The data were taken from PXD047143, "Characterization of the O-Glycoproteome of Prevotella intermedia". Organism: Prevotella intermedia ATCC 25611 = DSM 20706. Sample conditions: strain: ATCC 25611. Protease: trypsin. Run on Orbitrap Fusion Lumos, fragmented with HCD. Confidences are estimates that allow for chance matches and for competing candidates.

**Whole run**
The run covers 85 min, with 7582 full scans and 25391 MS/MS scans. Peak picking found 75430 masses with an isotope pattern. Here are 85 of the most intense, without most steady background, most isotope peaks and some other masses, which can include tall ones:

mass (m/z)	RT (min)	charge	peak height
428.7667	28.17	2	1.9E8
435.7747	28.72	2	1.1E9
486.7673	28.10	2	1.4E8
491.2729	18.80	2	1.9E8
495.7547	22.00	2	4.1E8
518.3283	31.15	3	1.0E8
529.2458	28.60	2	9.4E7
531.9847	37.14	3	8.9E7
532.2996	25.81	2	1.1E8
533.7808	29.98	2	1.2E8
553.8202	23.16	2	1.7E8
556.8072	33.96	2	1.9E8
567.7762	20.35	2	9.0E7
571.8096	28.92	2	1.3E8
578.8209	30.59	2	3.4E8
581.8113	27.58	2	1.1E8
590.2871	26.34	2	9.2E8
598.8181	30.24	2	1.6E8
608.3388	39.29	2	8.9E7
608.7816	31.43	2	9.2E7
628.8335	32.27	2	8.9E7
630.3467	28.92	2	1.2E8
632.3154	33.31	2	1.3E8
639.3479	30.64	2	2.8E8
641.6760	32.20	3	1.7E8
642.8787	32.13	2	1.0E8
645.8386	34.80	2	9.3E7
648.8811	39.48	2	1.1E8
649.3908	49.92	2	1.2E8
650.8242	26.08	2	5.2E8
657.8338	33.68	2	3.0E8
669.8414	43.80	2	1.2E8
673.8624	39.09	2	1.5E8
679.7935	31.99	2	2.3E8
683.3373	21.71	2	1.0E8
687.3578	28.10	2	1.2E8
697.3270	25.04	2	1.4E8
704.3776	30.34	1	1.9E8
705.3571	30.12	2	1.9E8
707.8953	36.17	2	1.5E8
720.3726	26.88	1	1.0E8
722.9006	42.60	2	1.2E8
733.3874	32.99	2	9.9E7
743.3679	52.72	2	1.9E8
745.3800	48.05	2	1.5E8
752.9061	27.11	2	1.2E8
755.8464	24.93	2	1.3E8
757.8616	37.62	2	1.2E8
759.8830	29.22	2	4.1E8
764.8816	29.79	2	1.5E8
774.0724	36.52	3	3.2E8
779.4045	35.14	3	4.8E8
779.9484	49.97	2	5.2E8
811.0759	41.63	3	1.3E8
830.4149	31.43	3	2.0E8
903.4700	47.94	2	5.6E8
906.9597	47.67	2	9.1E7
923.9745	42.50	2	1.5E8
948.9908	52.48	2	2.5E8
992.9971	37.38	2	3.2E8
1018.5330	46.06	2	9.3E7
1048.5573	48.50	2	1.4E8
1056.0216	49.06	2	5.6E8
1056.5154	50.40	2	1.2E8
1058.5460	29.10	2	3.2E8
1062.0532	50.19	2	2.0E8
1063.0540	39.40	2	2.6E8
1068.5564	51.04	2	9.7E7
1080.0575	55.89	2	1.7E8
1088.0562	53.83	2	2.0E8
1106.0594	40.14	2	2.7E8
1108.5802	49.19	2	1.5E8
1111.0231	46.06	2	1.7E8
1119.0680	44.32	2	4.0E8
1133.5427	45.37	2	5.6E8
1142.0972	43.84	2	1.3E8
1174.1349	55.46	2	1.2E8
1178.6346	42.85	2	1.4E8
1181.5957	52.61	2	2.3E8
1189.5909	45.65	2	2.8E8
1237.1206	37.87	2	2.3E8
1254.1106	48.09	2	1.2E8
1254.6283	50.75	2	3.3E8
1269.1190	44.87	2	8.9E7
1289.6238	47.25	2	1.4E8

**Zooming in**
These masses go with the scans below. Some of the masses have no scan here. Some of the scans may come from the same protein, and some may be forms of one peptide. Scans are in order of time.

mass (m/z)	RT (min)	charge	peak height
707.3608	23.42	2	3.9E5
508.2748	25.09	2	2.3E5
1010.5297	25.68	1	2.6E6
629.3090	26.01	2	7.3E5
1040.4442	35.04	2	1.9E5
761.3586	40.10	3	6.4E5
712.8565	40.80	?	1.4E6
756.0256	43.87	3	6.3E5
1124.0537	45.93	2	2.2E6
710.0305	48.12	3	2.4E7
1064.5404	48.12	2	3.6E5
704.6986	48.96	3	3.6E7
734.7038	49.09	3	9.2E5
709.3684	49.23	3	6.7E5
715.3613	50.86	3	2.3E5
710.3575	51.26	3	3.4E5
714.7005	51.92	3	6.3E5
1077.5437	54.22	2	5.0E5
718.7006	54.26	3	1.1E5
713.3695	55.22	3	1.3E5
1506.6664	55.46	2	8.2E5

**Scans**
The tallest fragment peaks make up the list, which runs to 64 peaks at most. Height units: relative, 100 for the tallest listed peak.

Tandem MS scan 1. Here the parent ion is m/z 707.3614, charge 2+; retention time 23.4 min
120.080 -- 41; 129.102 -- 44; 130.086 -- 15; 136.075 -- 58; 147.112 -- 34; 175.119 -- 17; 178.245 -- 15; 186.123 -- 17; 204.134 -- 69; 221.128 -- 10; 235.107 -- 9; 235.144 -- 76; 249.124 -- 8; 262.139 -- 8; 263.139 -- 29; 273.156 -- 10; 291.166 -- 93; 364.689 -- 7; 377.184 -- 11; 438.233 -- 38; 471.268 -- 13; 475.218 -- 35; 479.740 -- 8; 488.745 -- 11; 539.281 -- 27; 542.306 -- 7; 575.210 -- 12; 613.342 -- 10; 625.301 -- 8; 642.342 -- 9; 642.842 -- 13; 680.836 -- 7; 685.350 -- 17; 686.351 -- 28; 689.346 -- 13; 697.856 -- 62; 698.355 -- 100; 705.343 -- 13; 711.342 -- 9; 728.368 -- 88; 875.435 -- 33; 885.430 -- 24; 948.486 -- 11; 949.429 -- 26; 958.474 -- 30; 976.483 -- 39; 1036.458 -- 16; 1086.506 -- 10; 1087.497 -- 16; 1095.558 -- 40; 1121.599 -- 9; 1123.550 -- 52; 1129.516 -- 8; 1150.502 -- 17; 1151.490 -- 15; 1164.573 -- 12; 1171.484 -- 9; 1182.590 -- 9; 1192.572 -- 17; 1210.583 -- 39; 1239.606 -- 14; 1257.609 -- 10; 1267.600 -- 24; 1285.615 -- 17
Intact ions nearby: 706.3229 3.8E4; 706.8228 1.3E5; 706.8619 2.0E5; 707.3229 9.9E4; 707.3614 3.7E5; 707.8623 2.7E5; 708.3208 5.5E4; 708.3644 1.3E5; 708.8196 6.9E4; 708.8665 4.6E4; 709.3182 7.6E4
Rank 1: RKGEAADFTFSGK
Posterior probability: 0.99
Protein: TerD domain-containing protein (CUB97_09260, A0A2M8MB32)
Annotation: 120.080 is F immonium | 129.102 is y1-18 | 130.086 is y1-17 | 147.112 is y1 | 186.123 is y2-18 | 204.134 is y2 | 221.128 is internal FT-28 | 235.107 is internal FS | 249.124 is internal FT | 273.156 is y3-18 | 291.166 is y3 | 364.689 is b7(2+) | 438.233 is y4 | 471.268 is b4 | 479.740 is b9-18(2+) | 488.745 is b9(2+) | 539.281 is y5 | 542.306 is b5 | 613.342 is b6 | 625.301 is b12-18(2+) | 686.351 is y6 | 698.355 is precursor-18(2+) | 711.342 is b7-17 | 728.368 is b7 | 875.435 is b8 | 948.486 is a9 | 958.474 is b9-18 | 976.483 is b9 | 1095.558 is a10 | 1123.550 is b10 | 1129.516 is y11 | 1182.590 is a11 | 1192.572 is b11-18 | 1210.583 is b11 | 1239.606 is y12-18 | 1257.609 is y12 | 1267.600 is b12
Probable co-eluting peptide: YVNSPM[+15.9949]SQDIDK/2 at m/z 706.82, with 262.139 is y2 | 263.139 is b2 | 377.184 is b3 | 705.343 is y6 | 949.429 is y8 | 1036.458 is y9 | 1150.502 is y10

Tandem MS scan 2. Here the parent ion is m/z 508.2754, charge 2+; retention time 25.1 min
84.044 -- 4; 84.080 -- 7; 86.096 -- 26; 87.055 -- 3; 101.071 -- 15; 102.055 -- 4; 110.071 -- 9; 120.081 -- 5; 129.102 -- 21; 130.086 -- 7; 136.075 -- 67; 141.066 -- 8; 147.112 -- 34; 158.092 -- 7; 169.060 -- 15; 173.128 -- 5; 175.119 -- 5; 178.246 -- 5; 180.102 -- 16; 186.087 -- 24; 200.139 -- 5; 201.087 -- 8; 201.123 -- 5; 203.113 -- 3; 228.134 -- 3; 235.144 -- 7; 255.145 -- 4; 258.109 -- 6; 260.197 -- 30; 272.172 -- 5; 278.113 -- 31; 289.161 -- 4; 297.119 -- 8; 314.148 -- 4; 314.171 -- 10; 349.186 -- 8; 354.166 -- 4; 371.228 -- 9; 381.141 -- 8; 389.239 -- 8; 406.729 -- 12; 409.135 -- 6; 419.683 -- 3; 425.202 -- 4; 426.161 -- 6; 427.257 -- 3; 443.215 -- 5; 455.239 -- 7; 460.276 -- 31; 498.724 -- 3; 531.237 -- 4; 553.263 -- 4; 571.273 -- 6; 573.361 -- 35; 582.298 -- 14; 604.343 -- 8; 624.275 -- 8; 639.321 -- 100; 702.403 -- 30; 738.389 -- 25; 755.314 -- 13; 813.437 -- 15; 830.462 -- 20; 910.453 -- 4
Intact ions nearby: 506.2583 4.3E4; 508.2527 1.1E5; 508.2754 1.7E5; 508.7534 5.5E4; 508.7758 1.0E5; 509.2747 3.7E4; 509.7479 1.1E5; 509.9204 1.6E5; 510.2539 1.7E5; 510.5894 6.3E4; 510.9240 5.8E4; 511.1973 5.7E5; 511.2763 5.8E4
Rank 1: ANQELAEIK
Posterior probability: 0.99
Protein: N5-carboxyaminoimidazole ribonucleotide mutase (purE, A0A2M8TVV9)
Annotation: 84.044 is E-18 immonium | 84.080 is K-17 immonium | 86.096 is L/I immonium | 87.055 is N immonium | 101.071 is Q immonium | 102.055 is E immonium | 129.102 is y1-18 | 130.086 is y1-17 | 147.112 is y1 | 158.092 is a2 | 169.060 is b2-17 | 186.087 is b2 | 260.197 is y2 | 297.119 is b3-17 | 314.148 is b3 | 314.171 is internal ELA | 371.228 is y3-18 | 389.239 is y3 | 406.729 is y7-18(2+) | 426.161 is b4-17 | 427.257 is internal LAEI | 443.215 is internal ELAE | 460.276 is y4 | 573.361 is y5 | 702.403 is y6 | 813.437 is y7-17 | 830.462 is y7

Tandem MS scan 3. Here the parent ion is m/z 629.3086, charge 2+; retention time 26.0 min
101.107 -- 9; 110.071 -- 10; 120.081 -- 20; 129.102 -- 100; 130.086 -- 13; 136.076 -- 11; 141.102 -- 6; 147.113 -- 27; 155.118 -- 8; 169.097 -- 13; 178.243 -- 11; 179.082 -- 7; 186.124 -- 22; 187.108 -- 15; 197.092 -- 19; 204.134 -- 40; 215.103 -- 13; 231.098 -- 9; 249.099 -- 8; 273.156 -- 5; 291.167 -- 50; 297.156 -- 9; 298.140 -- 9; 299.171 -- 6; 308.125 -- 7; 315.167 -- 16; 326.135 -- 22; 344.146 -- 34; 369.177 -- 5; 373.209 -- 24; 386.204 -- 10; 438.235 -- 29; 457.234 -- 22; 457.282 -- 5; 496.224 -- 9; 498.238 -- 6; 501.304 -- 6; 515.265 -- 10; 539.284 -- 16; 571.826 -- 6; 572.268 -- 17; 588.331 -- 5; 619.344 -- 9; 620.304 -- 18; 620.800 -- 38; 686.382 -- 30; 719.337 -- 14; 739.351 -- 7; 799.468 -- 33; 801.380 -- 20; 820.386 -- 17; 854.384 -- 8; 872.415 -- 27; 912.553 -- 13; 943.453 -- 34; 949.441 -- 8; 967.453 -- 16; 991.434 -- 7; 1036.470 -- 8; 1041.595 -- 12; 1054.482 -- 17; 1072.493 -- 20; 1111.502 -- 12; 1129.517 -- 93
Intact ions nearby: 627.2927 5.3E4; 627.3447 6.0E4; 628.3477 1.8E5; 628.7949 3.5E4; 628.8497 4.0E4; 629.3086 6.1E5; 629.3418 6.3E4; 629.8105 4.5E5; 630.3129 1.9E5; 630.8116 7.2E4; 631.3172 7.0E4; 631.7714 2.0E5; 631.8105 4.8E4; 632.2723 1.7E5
Compared with scan 1, this peptide measures about 156.11 Da lighter. Shared peaks include that scan's y1, y2, y3, y4, y5 and y11. Moved by the same mass: scan 1's b4 to 315.167 (b3 here), b5 to 386.204 (b4 here), b7 to 572.268 (b6 here), b8 to 719.337 (b7 here), b9 to 820.386 (b8 here).
Rank 1: KGEAADFTFSGK
Posterior probability: 0.99
Protein: TerD domain-containing protein (CUB97_09260, A0A2M8MB32)
Annotation: 101.107 is a1 | 120.081 is F immonium | 129.102 is y1-18 | 130.086 is y1-17 | 147.113 is y1 | 169.097 is b2-17 | 186.124 is b2 | 187.108 is y2-17 | 204.134 is y2 | 273.156 is y3-18 | 291.167 is y3 | 297.156 is b3-18 | 298.140 is b3-17 | 315.167 is b3 | 369.177 is b4-17 | 386.204 is b4 | 438.235 is y4 | 539.284 is y5 | 572.268 is b6 | 620.304 is precursor-18(2+) | 620.800 is precursor-17(2+) | 719.337 is b7 | 801.380 is y7 | 820.386 is b8 | 872.415 is y8 | 943.453 is y9 | 949.441 is b9-18 | 967.453 is b9 | 1036.470 is b10-18 | 1054.482 is b10 | 1072.493 is y10 | 1111.502 is b11 | 1129.517 is y11

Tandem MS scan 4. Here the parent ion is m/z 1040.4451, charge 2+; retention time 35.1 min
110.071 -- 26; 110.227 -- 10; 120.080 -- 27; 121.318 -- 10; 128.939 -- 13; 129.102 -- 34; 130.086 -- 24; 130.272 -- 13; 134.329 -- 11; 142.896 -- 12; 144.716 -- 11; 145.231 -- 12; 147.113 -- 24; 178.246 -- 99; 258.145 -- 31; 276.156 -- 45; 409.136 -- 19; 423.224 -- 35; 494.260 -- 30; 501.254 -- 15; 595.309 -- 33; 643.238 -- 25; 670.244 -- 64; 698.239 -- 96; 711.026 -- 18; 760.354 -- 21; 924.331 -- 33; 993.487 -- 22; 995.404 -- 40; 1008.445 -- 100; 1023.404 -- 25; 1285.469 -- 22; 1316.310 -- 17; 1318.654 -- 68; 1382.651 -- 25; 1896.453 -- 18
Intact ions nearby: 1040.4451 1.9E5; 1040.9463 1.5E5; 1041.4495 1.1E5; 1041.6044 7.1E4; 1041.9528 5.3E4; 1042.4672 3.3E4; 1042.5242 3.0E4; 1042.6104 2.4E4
Rank 1: SGGDEDHPEVM[+15.9949]DLSTAFEK
Posterior probability: 0.99
Protein: TerD domain-containing protein (CUB97_09260, A0A2M8MB32)
Annotation: 110.071 is H immonium | 120.080 is F immonium | 129.102 is y1-18 | 130.086 is y1-17 | 147.113 is y1 | 258.145 is y2-18 | 276.156 is y2 | 423.224 is y3 | 494.260 is y4 | 595.309 is y5 | 643.238 is b12(2+) | 670.244 is a7 | 698.239 is b7 | 760.354 is y13(2+) | 924.331 is b9 | 993.487 is y9-64 | 995.404 is a10 | 1008.445 is precursor-64(2+) | 1023.404 is b10 | 1285.469 is b12 | 1318.654 is y12-64 | 1382.651 is y12

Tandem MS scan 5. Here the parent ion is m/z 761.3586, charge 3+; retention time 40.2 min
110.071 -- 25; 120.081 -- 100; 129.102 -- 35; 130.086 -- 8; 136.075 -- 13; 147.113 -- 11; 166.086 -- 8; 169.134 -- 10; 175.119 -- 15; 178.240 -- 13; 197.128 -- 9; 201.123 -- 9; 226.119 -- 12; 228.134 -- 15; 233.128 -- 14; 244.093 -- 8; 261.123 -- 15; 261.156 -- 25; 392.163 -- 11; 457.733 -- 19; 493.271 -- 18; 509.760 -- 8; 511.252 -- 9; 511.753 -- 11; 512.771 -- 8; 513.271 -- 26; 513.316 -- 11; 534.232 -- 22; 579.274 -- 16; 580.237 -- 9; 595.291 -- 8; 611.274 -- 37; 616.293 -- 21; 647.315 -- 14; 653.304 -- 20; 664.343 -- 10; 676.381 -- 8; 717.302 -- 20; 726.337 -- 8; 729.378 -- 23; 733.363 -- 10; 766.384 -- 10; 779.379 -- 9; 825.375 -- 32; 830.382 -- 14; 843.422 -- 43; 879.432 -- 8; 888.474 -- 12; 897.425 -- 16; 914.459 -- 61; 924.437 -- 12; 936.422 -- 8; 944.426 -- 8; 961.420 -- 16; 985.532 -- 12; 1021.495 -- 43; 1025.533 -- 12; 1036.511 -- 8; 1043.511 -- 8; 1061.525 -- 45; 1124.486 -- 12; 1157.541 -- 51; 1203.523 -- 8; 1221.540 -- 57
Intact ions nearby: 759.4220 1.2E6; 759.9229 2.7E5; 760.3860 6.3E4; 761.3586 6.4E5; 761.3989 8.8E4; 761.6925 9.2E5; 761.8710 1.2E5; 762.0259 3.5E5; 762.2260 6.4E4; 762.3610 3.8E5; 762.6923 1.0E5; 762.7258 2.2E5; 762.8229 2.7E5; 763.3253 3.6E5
Rank 1: KSDLGDLNAFPYMLHM[+15.9949]GDNK
Posterior probability: 0.99
Protein: TerD domain-containing protein (CUB97_09260, A0A2M8MB32)
Annotation: 110.071 is H immonium | 120.081 is F immonium | 129.102 is y1-18 | 130.086 is y1-17 | 136.075 is Y immonium | 147.113 is y1 | 166.086 is b3(2+) | 228.134 is internal LN | 233.128 is internal PY-28 | 261.123 is internal PY | 261.156 is y2 | 392.163 is internal PYM | 457.733 is b9(2+) | 579.274 is y10-64(2+) | 580.237 is y5 | 611.274 is y10(2+) | 616.293 is b6 | 653.304 is y6-64 | 717.302 is y6 | 729.378 is b7 | 766.384 is y7-64 | 825.375 is y14-17(2+) | 830.382 is y7 | 843.422 is b8 | 897.425 is b9-17 | 914.459 is b9 | 961.420 is y8 | 1043.511 is b10-18 | 1061.525 is b10 | 1124.486 is y9 | 1157.541 is y10-64 | 1203.523 is y10-18 | 1221.540 is y10

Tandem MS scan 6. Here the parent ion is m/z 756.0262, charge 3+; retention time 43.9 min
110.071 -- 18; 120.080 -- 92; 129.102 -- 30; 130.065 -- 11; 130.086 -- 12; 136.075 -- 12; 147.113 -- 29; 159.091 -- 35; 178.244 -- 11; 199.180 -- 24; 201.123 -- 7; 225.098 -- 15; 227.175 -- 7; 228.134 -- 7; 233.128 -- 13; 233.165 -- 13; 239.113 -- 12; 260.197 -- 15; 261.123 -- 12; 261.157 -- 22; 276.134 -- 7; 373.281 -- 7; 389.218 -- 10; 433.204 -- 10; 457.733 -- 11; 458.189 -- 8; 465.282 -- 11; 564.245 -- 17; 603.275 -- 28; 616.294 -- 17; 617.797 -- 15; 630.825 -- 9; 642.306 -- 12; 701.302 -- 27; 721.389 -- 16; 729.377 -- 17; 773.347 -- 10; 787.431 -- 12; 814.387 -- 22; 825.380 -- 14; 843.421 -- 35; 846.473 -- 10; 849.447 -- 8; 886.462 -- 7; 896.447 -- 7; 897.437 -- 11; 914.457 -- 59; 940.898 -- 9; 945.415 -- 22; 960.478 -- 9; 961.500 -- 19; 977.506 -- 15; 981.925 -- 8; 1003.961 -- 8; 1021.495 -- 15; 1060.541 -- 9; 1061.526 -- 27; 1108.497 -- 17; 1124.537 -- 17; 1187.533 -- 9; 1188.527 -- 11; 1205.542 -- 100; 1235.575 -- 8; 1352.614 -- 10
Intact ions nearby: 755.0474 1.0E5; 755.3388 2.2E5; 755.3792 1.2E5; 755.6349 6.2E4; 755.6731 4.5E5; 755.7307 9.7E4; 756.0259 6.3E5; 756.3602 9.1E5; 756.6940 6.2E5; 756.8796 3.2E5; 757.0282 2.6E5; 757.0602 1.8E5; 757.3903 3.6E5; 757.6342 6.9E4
Against scan 5, the neutral mass is about 16.00 Da lighter. Shared peaks include that scan's b6, b7, b8, b9, b9(2+), b10, y1 and y2. Moved by the same mass: scan 5's y5 to 564.245, y6 to 701.302, y7 to 814.387, y9 to 1108.497, y10 to 1205.542.
Rank 1: KSDLGDLNAFPYMLHMGDNK
Posterior probability: 0.99
Protein: TerD domain-containing protein (CUB97_09260, A0A2M8MB32)
Annotation: 110.071 is H immonium | 120.080 is F immonium | 129.102 is y1-18 | 130.086 is y1-17 | 136.075 is Y immonium | 147.113 is y1 | 228.134 is internal LN | 233.128 is internal PY-28 | 261.123 is internal PY | 261.157 is y2 | 433.204 is y4 | 457.733 is b9(2+) | 564.245 is y5 | 603.275 is y10(2+) | 616.294 is b6 | 642.306 is internal PYMLH | 701.302 is y6 | 729.377 is b7 | 773.347 is internal PYMLHM | 814.387 is y7 | 843.421 is b8 | 886.462 is a9 | 896.447 is b9-18 | 897.437 is b9-17 | 914.457 is b9 | 1061.526 is b10 | 1108.497 is y9 | 1187.533 is y10-18 | 1188.527 is y10-17 | 1205.542 is y10 | 1352.614 is y11
Probable co-eluting peptide: LFQM[+15.9949]QQFDQALK/2 at m/z 756.88, with 260.197 is y2 | 389.218 is b3 | 721.389 is y6 | 849.447 is y7 | 977.506 is y8 | 1124.537 is y9

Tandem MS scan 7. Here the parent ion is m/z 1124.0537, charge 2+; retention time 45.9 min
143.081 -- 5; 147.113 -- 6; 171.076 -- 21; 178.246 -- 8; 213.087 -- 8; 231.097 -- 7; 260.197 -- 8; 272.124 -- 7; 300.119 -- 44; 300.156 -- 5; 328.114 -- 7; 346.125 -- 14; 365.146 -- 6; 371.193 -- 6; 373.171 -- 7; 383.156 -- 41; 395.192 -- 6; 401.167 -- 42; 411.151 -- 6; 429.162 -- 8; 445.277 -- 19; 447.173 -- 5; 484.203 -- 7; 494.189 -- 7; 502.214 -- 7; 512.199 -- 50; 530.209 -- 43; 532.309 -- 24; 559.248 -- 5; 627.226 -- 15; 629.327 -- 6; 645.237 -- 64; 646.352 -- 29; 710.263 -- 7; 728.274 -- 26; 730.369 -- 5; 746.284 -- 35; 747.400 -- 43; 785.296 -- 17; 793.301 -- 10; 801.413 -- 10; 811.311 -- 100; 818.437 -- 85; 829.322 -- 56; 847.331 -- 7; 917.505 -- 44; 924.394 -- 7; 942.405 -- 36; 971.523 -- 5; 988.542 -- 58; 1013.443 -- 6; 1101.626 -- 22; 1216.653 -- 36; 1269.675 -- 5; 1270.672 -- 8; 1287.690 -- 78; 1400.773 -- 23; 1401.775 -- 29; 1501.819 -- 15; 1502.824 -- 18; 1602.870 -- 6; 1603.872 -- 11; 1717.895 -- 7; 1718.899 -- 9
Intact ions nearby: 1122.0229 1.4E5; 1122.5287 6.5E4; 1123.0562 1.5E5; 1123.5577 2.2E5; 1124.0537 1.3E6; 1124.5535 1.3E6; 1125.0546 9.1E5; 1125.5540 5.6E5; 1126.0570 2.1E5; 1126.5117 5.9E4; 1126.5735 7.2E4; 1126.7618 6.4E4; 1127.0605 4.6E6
Rank 1: [+26.0157]-SGETEDTTIADIAVATNSGQIK
Posterior probability: 0.90
Protein: Enolase (eno, A0A2A6EF08)
Annotation: 143.081 is a2 | 147.113 is y1 | 171.076 is b2 | 213.087 is internal ET-18 | 231.097 is internal ET | 260.197 is y2 | 272.124 is a3 | 300.119 is b3 | 300.156 is internal IAD | 328.114 is internal TED-18 | 346.125 is internal TED | 371.193 is internal ADIA | 373.171 is a4 | 383.156 is b4-18 | 401.167 is b4 | 445.277 is y4 | 447.173 is internal TEDT | 502.214 is a5 | 512.199 is b5-18 | 530.209 is b5 | 532.309 is y5 | 627.226 is b6-18 | 629.327 is y6-17 | 645.237 is b6 | 646.352 is y6 | 728.274 is b7-18 | 730.369 is y7-17 | 746.284 is b7 | 747.400 is y7 | 801.413 is y8-17 | 818.437 is y8 | 829.322 is b8-18 | 847.331 is b8 | 917.505 is y9 | 942.405 is b9-18 | 971.523 is y10-17 | 988.542 is y10 | 1013.443 is b10-18 | 1101.626 is y11 | 1216.653 is y12 | 1269.675 is y13-18 | 1270.672 is y13-17 | 1287.690 is y13 | 1400.773 is y14 | 1401.775 is y14 M+1 | 1501.819 is y15 | 1502.824 is y15 M+1 | 1602.870 is y16 | 1603.872 is y16 M+1 | 1717.895 is y17 | 1718.899 is y17 M+1

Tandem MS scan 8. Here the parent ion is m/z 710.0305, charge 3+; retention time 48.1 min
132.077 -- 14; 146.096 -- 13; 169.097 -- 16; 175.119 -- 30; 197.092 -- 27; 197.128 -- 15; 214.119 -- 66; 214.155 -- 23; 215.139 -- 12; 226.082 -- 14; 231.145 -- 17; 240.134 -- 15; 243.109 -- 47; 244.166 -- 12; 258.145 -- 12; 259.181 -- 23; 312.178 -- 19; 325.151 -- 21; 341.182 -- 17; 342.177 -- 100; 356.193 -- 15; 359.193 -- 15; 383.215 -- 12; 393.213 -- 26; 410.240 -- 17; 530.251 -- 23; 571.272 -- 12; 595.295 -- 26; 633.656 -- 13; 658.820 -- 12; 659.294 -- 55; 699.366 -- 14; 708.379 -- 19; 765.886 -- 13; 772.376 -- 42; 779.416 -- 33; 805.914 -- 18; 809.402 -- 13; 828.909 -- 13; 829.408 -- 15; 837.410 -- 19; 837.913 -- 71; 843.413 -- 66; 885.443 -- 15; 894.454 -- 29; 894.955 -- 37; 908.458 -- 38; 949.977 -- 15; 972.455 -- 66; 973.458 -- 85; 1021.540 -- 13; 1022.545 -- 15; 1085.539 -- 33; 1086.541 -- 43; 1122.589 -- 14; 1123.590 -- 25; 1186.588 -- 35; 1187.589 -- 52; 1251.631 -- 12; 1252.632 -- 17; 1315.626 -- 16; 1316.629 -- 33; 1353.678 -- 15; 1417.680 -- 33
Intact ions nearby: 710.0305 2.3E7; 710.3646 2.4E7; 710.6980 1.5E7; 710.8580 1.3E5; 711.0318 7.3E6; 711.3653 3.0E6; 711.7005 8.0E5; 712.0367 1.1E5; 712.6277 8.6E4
Rank 1: VNQIGSLTETLEAIEM[+15.9949]AHR
Posterior probability: 0.99
Protein: Enolase (eno, A0A2A6EF08)
Annotation: 175.119 is y1 | 197.092 is b2-17 | 214.119 is b2 | 240.134 is internal IGS-18 | 258.145 is internal IGS | 312.178 is y2 | 325.151 is b3-17 | 342.177 is b3 | 356.193 is internal NQI | 359.193 is internal GSLT | 383.215 is y3 | 530.251 is y4 | 595.295 is y5-64 | 659.294 is y5 | 708.379 is y6-64 | 772.376 is y6 | 779.416 is y7-64 | 837.410 is y15(2+) | 843.413 is y7 | 885.443 is y16-17(2+) | 908.458 is y8-64 | 972.455 is y8 | 1021.540 is y9-64 | 1022.545 is y9-64 M+1 | 1085.539 is y9 | 1086.541 is y9 M+1 | 1122.589 is y10-64 | 1186.588 is y10 | 1251.631 is y11-64 | 1252.632 is y11-64 M+1 | 1315.626 is y11

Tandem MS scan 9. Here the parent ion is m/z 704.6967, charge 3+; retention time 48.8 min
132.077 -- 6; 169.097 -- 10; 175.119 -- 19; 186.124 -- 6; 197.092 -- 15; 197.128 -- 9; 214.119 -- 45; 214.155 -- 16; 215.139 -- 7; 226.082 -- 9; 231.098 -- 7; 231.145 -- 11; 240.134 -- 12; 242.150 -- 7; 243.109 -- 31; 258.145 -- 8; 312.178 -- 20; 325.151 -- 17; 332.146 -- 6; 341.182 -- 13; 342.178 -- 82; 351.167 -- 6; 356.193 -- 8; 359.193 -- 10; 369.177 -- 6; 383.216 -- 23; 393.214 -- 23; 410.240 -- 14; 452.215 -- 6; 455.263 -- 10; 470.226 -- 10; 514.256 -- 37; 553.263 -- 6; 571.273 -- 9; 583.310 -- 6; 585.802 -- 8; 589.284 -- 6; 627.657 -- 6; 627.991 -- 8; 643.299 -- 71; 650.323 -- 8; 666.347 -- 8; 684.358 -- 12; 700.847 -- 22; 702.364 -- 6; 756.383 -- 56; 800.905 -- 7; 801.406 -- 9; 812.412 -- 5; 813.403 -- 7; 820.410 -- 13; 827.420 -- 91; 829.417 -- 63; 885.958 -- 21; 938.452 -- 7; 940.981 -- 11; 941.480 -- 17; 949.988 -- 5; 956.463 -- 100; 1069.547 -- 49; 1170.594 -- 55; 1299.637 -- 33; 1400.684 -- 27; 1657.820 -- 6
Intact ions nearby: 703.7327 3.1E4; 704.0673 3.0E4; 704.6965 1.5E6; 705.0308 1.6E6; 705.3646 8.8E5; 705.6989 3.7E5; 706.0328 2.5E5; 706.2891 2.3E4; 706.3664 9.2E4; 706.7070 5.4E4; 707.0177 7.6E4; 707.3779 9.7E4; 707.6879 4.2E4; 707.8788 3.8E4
Against scan 8, the neutral mass is about 16.00 Da lighter. Recurring here: scan 8's b2, b3, y1, y2 and y3. Shifted by that mass: scan 8's y4 to 514.256, y5 to 643.299, y6 to 756.383, y7 to 827.420, y8 to 956.463.
Rank 1: VNQIGSLTETLEAIEMAHR
Posterior probability: 0.99
Protein: Enolase (eno, A0A2A6EF08)
Annotation: 175.119 is y1 | 186.124 is a2 | 197.092 is b2-17 | 197.128 is internal LT-18 | 214.119 is b2 | 214.155 is internal QI-28 | 215.139 is internal LT | 231.098 is internal TE | 240.134 is internal IGS-18 | 242.150 is internal QI | 243.109 is internal NQ | 258.145 is internal IGS | 312.178 is y2 | 325.151 is b3-17 | 332.146 is internal TET | 342.178 is b3 | 356.193 is internal NQI | 359.193 is internal GSLT | 383.216 is y3 | 455.263 is b4 | 470.226 is y8-17(2+) | 514.256 is y4 | 585.802 is y10(2+) | 643.299 is y5 | 650.323 is y11(2+) | 700.847 is y12(2+) | 756.383 is y6 | 800.905 is y14(2+) | 801.406 is y14(2+) M+1 | 820.410 is y15-18(2+) | 827.420 is y7 | 829.417 is y15(2+) | 885.958 is y16(2+) | 938.452 is y8-18 | 940.981 is y17-18(2+) | 941.480 is y17-17(2+) | 949.988 is y17(2+) | 956.463 is y8 | 1069.547 is y9 | 1170.594 is y10 | 1299.637 is y11 | 1400.684 is y12 | 1657.820 is y15

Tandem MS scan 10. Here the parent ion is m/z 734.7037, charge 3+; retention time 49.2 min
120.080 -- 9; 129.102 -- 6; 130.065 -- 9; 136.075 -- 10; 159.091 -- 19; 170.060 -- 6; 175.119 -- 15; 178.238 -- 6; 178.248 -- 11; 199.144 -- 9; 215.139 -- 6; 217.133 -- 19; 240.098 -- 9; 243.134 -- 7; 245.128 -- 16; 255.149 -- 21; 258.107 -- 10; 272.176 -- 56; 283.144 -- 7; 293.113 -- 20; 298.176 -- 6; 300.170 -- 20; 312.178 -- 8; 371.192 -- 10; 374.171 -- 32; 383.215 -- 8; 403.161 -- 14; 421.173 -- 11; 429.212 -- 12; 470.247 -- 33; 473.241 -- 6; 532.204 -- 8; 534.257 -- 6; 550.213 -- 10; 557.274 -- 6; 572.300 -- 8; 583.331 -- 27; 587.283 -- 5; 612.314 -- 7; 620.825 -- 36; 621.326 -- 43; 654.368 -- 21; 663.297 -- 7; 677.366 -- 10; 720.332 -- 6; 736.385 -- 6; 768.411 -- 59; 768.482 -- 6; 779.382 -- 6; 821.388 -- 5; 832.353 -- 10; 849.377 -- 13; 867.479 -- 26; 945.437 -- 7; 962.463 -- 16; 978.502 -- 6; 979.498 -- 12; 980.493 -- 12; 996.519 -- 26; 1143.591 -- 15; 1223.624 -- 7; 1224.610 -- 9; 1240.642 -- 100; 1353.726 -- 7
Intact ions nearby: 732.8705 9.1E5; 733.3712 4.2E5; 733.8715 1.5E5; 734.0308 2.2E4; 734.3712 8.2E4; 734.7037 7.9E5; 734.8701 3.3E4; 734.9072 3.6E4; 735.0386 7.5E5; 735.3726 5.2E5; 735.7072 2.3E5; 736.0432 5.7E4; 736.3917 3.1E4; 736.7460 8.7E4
Rank 1: WLEQYEIPFEVNALSAHR
Posterior probability: 0.99
Protein: N5-carboxyaminoimidazole ribonucleotide mutase (purE, A0A2M8TVV9)
Annotation: 120.080 is F immonium | 136.075 is Y immonium | 159.091 is W immonium | 175.119 is y1 | 215.139 is internal LE-28 | 217.133 is internal PF-28 | 240.098 is internal EQ-18 | 243.134 is internal LE | 245.128 is internal PF | 258.107 is internal EQ | 272.176 is a2 | 293.113 is internal YE | 300.170 is b2 | 312.178 is y2 | 371.192 is internal LEQ | 374.171 is internal PFE | 383.215 is y3 | 403.161 is internal EQY-18 | 421.173 is internal EQY | 429.212 is b3 | 470.247 is y4 | 473.241 is internal PFEV | 534.257 is internal LEQY | 550.213 is internal EQYE | 557.274 is b4 | 572.300 is y10(2+) | 583.331 is y5 | 587.283 is internal PFEVN | 612.314 is y11-17(2+) | 620.825 is y11(2+) | 621.326 is y11(2+) M+1 | 654.368 is y6 | 677.366 is y12(2+) | 720.332 is b5 | 768.411 is y7 | 832.353 is b6-17 | 849.377 is b6 | 867.479 is y8 | 945.437 is b7-17 | 962.463 is b7 | 978.502 is y9-18 | 979.498 is y9-17 | 980.493 is y9-17 M+1 | 996.519 is y9 | 1143.591 is y10 | 1223.624 is y11-17 | 1240.642 is y11 | 1353.726 is y12

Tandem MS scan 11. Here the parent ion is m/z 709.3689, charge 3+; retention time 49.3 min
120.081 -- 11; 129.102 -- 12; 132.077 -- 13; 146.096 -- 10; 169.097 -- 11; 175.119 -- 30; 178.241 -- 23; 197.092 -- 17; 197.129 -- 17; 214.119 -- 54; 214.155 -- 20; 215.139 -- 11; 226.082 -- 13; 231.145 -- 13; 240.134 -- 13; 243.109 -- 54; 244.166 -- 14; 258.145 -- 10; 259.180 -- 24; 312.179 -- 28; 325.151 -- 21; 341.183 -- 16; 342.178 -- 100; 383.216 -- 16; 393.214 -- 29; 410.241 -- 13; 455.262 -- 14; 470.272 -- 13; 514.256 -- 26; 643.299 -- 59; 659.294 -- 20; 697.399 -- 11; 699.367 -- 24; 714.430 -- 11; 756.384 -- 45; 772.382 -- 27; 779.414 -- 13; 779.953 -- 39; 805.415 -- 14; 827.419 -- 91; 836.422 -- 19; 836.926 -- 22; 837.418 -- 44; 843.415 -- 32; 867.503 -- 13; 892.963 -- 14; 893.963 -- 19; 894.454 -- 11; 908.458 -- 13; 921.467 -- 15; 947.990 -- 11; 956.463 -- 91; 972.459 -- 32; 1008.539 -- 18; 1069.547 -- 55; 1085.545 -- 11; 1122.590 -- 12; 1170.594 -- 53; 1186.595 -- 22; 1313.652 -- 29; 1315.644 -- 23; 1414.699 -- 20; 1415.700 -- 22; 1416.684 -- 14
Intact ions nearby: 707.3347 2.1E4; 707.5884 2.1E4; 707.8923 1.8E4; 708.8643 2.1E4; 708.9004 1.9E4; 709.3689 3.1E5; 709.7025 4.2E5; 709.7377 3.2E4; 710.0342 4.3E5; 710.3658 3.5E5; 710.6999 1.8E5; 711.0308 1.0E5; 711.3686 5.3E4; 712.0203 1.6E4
Rank 1: no peptide assigned

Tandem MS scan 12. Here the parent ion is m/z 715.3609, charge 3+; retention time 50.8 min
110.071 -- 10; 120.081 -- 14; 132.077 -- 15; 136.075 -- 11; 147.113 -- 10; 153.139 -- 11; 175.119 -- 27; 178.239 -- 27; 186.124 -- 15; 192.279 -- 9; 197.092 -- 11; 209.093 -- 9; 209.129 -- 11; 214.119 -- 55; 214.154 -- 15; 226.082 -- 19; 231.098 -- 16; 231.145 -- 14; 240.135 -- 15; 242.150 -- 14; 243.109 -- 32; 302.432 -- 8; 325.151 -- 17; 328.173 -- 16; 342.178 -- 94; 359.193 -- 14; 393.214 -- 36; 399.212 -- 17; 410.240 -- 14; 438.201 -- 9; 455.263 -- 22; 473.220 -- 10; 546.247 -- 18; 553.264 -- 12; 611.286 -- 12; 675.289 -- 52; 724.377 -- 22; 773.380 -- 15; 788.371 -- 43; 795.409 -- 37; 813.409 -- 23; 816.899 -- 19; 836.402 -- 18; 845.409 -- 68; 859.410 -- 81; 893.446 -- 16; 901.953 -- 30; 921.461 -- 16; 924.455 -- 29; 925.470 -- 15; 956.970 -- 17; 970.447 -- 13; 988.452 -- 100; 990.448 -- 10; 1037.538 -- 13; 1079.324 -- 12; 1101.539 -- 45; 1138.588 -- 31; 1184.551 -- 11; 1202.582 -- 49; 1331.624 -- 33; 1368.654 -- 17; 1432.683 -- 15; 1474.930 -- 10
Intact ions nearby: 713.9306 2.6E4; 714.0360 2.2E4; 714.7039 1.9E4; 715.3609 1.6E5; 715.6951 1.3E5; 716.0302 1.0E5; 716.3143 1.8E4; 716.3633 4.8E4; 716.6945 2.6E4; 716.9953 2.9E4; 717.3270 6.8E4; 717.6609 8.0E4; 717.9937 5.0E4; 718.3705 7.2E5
Against scan 8, the neutral mass is about 15.99 Da heavier. The peaks in common include scan 8's b2, b3 and y1. Shifted by that mass: that scan's y2 to 328.173, y3 to 399.212, y4 to 546.247, y5 to 675.289, y6 to 788.371.
Rank 1: VNQIGSLTETLEAIEM[+15.9949]AH[+15.9949]R
Posterior probability: 0.90
Protein: Enolase (eno, A0A2A6EF08)
Annotation: 110.071 is H immonium | 175.119 is y1 | 186.124 is a2 | 197.092 is b2-17 | 214.119 is b2 | 214.154 is internal QI-28 | 231.098 is internal TE | 242.150 is internal QI | 243.109 is internal NQ | 325.151 is b3-17 | 328.173 is y2 | 342.178 is b3 | 359.193 is internal GSLT | 399.212 is y3 | 455.263 is b4 | 546.247 is y4 | 611.286 is y5-64 | 675.289 is y5 | 724.377 is y6-64 | 773.380 is y13(2+) | 788.371 is y6 | 795.409 is y7-64 | 813.409 is y15-64(2+) | 816.899 is y14(2+) | 836.402 is y15-18(2+) | 845.409 is y15(2+) | 859.410 is y7 | 893.446 is y16-17(2+) | 901.953 is y16(2+) | 924.455 is y8-64 | 925.470 is b9-17 | 956.970 is y17-18(2+) | 970.447 is y8-18 | 988.452 is y8 | 1037.538 is y9-64 | 1101.539 is y9 | 1138.588 is y10-64 | 1202.582 is y10 | 1331.624 is y11 | 1432.683 is y12

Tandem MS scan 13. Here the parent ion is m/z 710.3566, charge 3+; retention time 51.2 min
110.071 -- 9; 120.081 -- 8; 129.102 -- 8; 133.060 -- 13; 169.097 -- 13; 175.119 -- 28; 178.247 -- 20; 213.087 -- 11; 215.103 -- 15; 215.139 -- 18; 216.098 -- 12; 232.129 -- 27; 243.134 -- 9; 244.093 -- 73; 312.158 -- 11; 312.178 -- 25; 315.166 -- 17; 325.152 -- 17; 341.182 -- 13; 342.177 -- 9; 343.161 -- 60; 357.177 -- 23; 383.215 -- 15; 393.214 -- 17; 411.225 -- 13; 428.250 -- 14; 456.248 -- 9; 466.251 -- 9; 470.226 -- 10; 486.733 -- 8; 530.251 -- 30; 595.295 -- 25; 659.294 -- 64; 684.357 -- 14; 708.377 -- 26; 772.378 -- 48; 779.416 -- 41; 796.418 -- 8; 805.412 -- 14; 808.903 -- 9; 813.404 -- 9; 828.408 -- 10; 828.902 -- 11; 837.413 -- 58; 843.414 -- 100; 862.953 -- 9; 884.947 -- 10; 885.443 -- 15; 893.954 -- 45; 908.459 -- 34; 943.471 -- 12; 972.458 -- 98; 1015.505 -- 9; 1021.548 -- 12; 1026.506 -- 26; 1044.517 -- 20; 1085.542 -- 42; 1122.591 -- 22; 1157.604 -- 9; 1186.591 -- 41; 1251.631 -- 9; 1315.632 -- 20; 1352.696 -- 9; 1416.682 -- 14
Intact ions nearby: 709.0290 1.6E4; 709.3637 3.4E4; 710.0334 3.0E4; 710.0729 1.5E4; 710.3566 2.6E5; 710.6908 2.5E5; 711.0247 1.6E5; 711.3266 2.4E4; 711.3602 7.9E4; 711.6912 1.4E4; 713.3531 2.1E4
Relative to scan 8, this peptide measures about 0.98 Da heavier. The peaks in common include scan 8's y5, y6, y7, y8, y9, y10, y11 and y15(2+). Shifted by that mass: scan 8's b2 to 215.103, b3 to 343.161.
Rank 1: VN[+0.9840]QIGSLTETLEAIEM[+15.9949]AHR
Posterior probability: 0.98
Protein: Enolase (eno, A0A2A6EF08)
Annotation: 110.071 is H immonium | 175.119 is y1 | 215.103 is b2 | 215.139 is internal LT | 216.098 is internal N[+0.9840]Q-28 | 243.134 is internal LE | 244.093 is internal N[+0.9840]Q | 312.178 is y2 | 315.166 is a3 | 325.152 is b3-18 | 343.161 is b3 | 357.177 is internal N[+0.9840]QI | 383.215 is y3 | 428.250 is a4 | 456.248 is b4 | 466.251 is y4-64 | 486.733 is y8(2+) | 530.251 is y4 | 595.295 is y5-64 | 659.294 is y5 | 708.377 is y6-64 | 772.378 is y6 | 779.416 is y7-64 | 796.418 is b8-18 | 805.412 is y15-64(2+) | 808.903 is y14(2+) | 828.408 is y15-18(2+) | 828.902 is y15-17(2+) | 837.413 is y15(2+) | 843.414 is y7 | 884.947 is y16-18(2+) | 885.443 is y16-17(2+) | 893.954 is y16(2+) | 908.459 is y8-64 | 943.471 is b9 | 972.458 is y8 | 1015.505 is y18(2+) | 1021.548 is y9-64 | 1026.506 is b10-18 | 1044.517 is b10 | 1085.542 is y9 | 1122.591 is y10-64 | 1157.604 is b11 | 1186.591 is y10 | 1251.631 is y11-64 | 1315.632 is y11 | 1416.682 is y12

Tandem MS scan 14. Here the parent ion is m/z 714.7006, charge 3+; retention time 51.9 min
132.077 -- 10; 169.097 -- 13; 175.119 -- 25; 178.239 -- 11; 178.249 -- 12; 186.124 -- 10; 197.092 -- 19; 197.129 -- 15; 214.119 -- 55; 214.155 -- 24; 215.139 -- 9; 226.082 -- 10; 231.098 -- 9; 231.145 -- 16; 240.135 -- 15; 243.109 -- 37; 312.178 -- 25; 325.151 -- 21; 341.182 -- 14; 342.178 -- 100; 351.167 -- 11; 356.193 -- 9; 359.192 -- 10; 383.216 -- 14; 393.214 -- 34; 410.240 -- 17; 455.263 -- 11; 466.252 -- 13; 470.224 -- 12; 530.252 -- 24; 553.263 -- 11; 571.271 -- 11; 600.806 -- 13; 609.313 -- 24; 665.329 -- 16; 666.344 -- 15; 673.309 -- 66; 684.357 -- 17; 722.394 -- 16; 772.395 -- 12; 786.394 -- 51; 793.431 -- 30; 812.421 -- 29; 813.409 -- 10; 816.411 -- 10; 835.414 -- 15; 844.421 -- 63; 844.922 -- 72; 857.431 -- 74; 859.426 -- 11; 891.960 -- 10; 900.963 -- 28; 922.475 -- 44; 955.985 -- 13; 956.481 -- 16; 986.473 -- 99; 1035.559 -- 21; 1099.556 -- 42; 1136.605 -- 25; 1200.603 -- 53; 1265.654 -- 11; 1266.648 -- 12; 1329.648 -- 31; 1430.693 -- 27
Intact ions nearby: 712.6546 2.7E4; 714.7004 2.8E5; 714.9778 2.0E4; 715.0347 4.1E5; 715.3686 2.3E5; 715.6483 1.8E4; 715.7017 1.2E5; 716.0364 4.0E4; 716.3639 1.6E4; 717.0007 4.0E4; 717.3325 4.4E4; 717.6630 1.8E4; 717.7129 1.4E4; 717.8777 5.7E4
Relative to scan 12, the neutral mass is about 1.98 Da lighter. Recurring here: scan 12's b2, b3, b4 and y1. Moved by the same mass: scan 12's y5 to 673.309, y6 to 786.394, y7 to 857.431, y8 to 986.473, y9 to 1099.556.
Rank 1: VNQIGSLTETLEAIE[+14.0157]M[+15.9949]AHR
Posterior probability: 0.90
Protein: Enolase (eno, A0A2A6EF08)
Annotation: 175.119 is y1 | 186.124 is a2 | 197.092 is b2-17 | 197.129 is internal LT-18 | 214.119 is b2 | 215.139 is internal LT | 231.098 is internal TE | 243.109 is internal NQ | 312.178 is y2 | 325.151 is b3-17 | 342.178 is b3 | 356.193 is internal NQI | 359.192 is internal GSLT | 383.216 is y3 | 455.263 is b4 | 466.252 is y4-64 | 530.252 is y4 | 600.806 is y10(2+) | 609.313 is y5-64 | 665.329 is y11(2+) | 673.309 is y5 | 722.394 is y6-64 | 772.395 is y13(2+) | 786.394 is y6 | 793.431 is y7-64 | 812.421 is y15-64(2+) | 835.414 is y15-18(2+) | 844.421 is y15(2+) | 844.922 is y15(2+) M+1 | 857.431 is y7 | 891.960 is y16-18(2+) | 900.963 is y16(2+) | 922.475 is y8-64 | 955.985 is y17-18(2+) | 956.481 is y17-17(2+) | 986.473 is y8 | 1035.559 is y9-64 | 1099.556 is y9 | 1136.605 is y10-64 | 1200.603 is y10 | 1265.654 is y11-64 | 1266.648 is y11-64 M+1 | 1329.648 is y11 | 1430.693 is y12

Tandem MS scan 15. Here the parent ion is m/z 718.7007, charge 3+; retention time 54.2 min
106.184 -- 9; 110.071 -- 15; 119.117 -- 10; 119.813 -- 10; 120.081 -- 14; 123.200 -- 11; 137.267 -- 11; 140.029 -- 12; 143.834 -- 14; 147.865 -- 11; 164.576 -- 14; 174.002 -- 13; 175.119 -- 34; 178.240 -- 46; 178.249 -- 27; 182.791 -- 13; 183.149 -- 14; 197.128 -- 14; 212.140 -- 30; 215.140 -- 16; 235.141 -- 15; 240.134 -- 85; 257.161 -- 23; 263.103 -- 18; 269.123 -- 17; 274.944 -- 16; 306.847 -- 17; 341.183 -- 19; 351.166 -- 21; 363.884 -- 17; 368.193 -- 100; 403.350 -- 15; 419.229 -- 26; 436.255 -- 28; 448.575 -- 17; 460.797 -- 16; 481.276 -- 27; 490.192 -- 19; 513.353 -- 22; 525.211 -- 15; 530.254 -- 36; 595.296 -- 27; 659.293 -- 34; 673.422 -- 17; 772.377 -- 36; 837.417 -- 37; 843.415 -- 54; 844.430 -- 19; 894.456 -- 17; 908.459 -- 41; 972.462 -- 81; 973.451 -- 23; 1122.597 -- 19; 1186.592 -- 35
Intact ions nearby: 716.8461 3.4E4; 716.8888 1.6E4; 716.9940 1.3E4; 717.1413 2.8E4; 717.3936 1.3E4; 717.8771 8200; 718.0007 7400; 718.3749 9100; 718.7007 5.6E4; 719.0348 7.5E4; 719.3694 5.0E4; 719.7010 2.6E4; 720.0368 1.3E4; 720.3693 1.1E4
Relative to scan 8, this peptide measures about 26.01 Da heavier. Shared peaks include scan 8's y1, y4, y5, y6, y7, y8, y10 and y15(2+). Moved by the same mass: scan 8's b2 to 240.134, b3 to 368.193.
Rank 1: [+26.0157]-VNQIGSLTETLEAIEM[+15.9949]AHR
Posterior probability: 0.85
Other contenders: something unlisted [0.15]
Protein: Enolase (eno, A0A2A6EF08)
Annotation: 110.071 is H immonium | 175.119 is y1 | 197.128 is internal LT-18 | 212.140 is a2 | 215.140 is internal LT | 240.134 is b2 | 351.166 is b3-17 | 368.193 is b3 | 481.276 is b4 | 530.254 is y4 | 595.296 is y5-64 | 659.293 is y5 | 772.377 is y6 | 837.417 is y15(2+) | 843.415 is y7 | 908.459 is y8-64 | 972.462 is y8 | 1122.597 is y10-64 | 1186.592 is y10

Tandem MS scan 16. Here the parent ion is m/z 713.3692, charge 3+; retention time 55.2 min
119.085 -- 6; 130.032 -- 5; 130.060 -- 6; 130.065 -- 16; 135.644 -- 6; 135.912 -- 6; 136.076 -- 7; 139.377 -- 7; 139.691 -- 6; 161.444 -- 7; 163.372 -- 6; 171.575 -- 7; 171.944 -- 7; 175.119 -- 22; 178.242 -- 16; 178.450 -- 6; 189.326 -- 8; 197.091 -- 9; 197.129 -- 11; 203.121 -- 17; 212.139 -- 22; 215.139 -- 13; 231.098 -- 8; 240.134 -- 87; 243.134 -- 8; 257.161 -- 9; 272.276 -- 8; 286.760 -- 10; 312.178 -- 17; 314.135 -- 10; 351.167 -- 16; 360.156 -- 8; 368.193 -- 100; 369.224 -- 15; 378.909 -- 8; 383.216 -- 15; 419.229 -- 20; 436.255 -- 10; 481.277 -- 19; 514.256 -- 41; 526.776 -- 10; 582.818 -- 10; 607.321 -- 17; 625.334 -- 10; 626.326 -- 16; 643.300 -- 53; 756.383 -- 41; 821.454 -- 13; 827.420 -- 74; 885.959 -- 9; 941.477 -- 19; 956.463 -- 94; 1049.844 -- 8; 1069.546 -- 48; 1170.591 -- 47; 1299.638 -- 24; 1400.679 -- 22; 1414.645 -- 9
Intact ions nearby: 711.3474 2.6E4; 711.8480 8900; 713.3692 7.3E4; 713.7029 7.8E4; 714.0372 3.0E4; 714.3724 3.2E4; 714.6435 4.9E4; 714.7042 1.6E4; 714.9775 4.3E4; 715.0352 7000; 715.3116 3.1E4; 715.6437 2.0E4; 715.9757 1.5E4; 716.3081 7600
Compared with scan 15, this peptide measures about 15.99 Da lighter. Shared peaks include that scan's b2, b3, b4 and y1. Moved by the same mass: that scan's y4 to 514.256, y5 to 643.300, y6 to 756.383, y7 to 827.420, y8 to 956.463.
Rank 1: [+26.0157]-VNQIGSLTETLEAIEMAHR
Posterior probability: 0.85
Other contenders: something unlisted [0.15]
Protein: Enolase (eno, A0A2A6EF08)
Annotation: 175.119 is y1 | 197.129 is internal LT-18 | 212.139 is a2 | 215.139 is internal LT | 231.098 is internal TE | 240.134 is b2 | 243.134 is internal LE | 312.178 is y2 | 351.167 is b3-17 | 368.193 is b3 | 383.216 is y3 | 481.277 is b4 | 514.256 is y4 | 607.321 is b6-18 | 625.334 is b6 | 643.300 is y5 | 756.383 is y6 | 821.454 is b8-18 | 827.420 is y7 | 885.959 is y16(2+) | 941.477 is y17-17(2+) | 956.463 is y8 | 1069.546 is b10 | 1170.591 is y10 | 1299.638 is y11 | 1400.679 is y12

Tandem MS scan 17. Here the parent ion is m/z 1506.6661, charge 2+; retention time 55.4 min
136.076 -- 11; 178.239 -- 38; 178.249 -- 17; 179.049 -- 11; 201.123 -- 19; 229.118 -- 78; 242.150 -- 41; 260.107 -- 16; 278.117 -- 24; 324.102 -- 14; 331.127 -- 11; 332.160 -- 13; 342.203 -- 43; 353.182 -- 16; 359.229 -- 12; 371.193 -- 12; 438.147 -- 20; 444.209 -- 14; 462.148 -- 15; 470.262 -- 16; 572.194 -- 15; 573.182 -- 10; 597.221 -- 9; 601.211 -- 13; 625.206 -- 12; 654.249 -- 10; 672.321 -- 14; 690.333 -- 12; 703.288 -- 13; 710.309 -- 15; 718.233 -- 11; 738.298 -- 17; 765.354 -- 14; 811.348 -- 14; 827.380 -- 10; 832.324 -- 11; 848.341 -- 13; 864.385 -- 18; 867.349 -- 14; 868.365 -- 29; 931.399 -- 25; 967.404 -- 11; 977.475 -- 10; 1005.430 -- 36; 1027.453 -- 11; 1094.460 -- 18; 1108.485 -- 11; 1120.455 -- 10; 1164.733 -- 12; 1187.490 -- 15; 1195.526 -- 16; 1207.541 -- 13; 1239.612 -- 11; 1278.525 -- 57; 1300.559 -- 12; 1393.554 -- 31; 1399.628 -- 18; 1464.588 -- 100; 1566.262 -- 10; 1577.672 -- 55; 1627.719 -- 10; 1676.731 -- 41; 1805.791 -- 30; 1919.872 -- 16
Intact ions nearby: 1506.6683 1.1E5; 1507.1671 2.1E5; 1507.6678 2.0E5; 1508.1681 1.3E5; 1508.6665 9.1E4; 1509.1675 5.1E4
Rank 1: VELQSDSGDYLEVIADSADHGPIYC[+57.0215]VC[+57.0215]
Posterior probability: 0.99
Protein: TerD domain-containing protein (CUB97_09260, A0A2M8MB32)
Annotation: 136.076 is Y immonium | 179.049 is y1 | 201.123 is a2 | 229.118 is b2 | 242.150 is internal LQ | 260.107 is y2-18 | 278.117 is y2 | 324.102 is internal YC[+57.0215] | 331.127 is internal QSD | 342.203 is b3 | 353.182 is internal ELQ-18 | 371.193 is internal ELQ | 438.147 is y3 | 444.209 is internal LQSD | 470.262 is b4 | 601.211 is y4 | 672.321 is b6 | 811.348 is y6 | 868.365 is y7 | 931.399 is b9 | 1005.430 is y8 | 1094.460 is b10 | 1120.455 is y9 | 1207.541 is b11 | 1278.525 is y11 | 1393.554 is y12 | 1464.588 is y13 | 1577.672 is y14 | 1676.731 is y15 | 1805.791 is y16

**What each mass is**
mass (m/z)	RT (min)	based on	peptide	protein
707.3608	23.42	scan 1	RKGEAADFTFSGK	TerD domain-containing protein (A0A2M8MB32)
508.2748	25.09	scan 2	ANQELAEIK	purE
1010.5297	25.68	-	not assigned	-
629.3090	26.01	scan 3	KGEAADFTFSGK	TerD domain-containing protein (A0A2M8MB32)
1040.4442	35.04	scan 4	SGGDEDHPEVM[+15.9949]DLSTAFEK	TerD domain-containing protein (A0A2M8MB32)
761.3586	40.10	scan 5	KSDLGDLNAFPYMLHM[+15.9949]GDNK	TerD domain-containing protein (A0A2M8MB32)
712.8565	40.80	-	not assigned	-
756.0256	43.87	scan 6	KSDLGDLNAFPYMLHMGDNK	TerD domain-containing protein (A0A2M8MB32)
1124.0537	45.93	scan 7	[+26.0157]-SGETEDTTIADIAVATNSGQIK	eno
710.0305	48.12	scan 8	VNQIGSLTETLEAIEM[+15.9949]AHR	eno
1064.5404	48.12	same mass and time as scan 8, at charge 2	VNQIGSLTETLEAIEM[+15.9949]AHR	eno
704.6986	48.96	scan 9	VNQIGSLTETLEAIEMAHR	eno
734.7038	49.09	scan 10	WLEQYEIPFEVNALSAHR	purE
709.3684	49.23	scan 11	not assigned	-
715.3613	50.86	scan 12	VNQIGSLTETLEAIEM[+15.9949]AH[+15.9949]R	eno
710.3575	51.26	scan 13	VN[+0.9840]QIGSLTETLEAIEM[+15.9949]AHR	eno
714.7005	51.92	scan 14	VNQIGSLTETLEAIE[+14.0157]M[+15.9949]AHR	eno
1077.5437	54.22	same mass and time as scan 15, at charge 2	[+26.0157]-VNQIGSLTETLEAIEM[+15.9949]AHR	eno
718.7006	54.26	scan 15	[+26.0157]-VNQIGSLTETLEAIEM[+15.9949]AHR	eno
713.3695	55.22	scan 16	[+26.0157]-VNQIGSLTETLEAIEMAHR	eno
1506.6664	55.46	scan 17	VELQSDSGDYLEVIADSADHGPIYC[+57.0215]VC[+57.0215]	TerD domain-containing protein (A0A2M8MB32)

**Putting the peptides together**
- Scans 1, 3, 4, 5, 6 and 17: 5 peptides of TerD domain-containing protein (CUB97_09260, A0A2M8MB32). These scans cover residues 14-26, 64-83, 131-157 and 171-189 of its 199 residues.
- Scans 2 and 10: 2 peptides of N5-carboxyaminoimidazole ribonucleotide mutase (purE, A0A2M8TVV9). These scans cover residues 24-41 and 154-162 of its 168 residues.
- Scans 7, 8, 9, 12, 13, 14, 15 and 16: 2 peptides of Enolase (eno, A0A2A6EF08). These scans cover residues 350-368 and 379-400 of its 435 residues.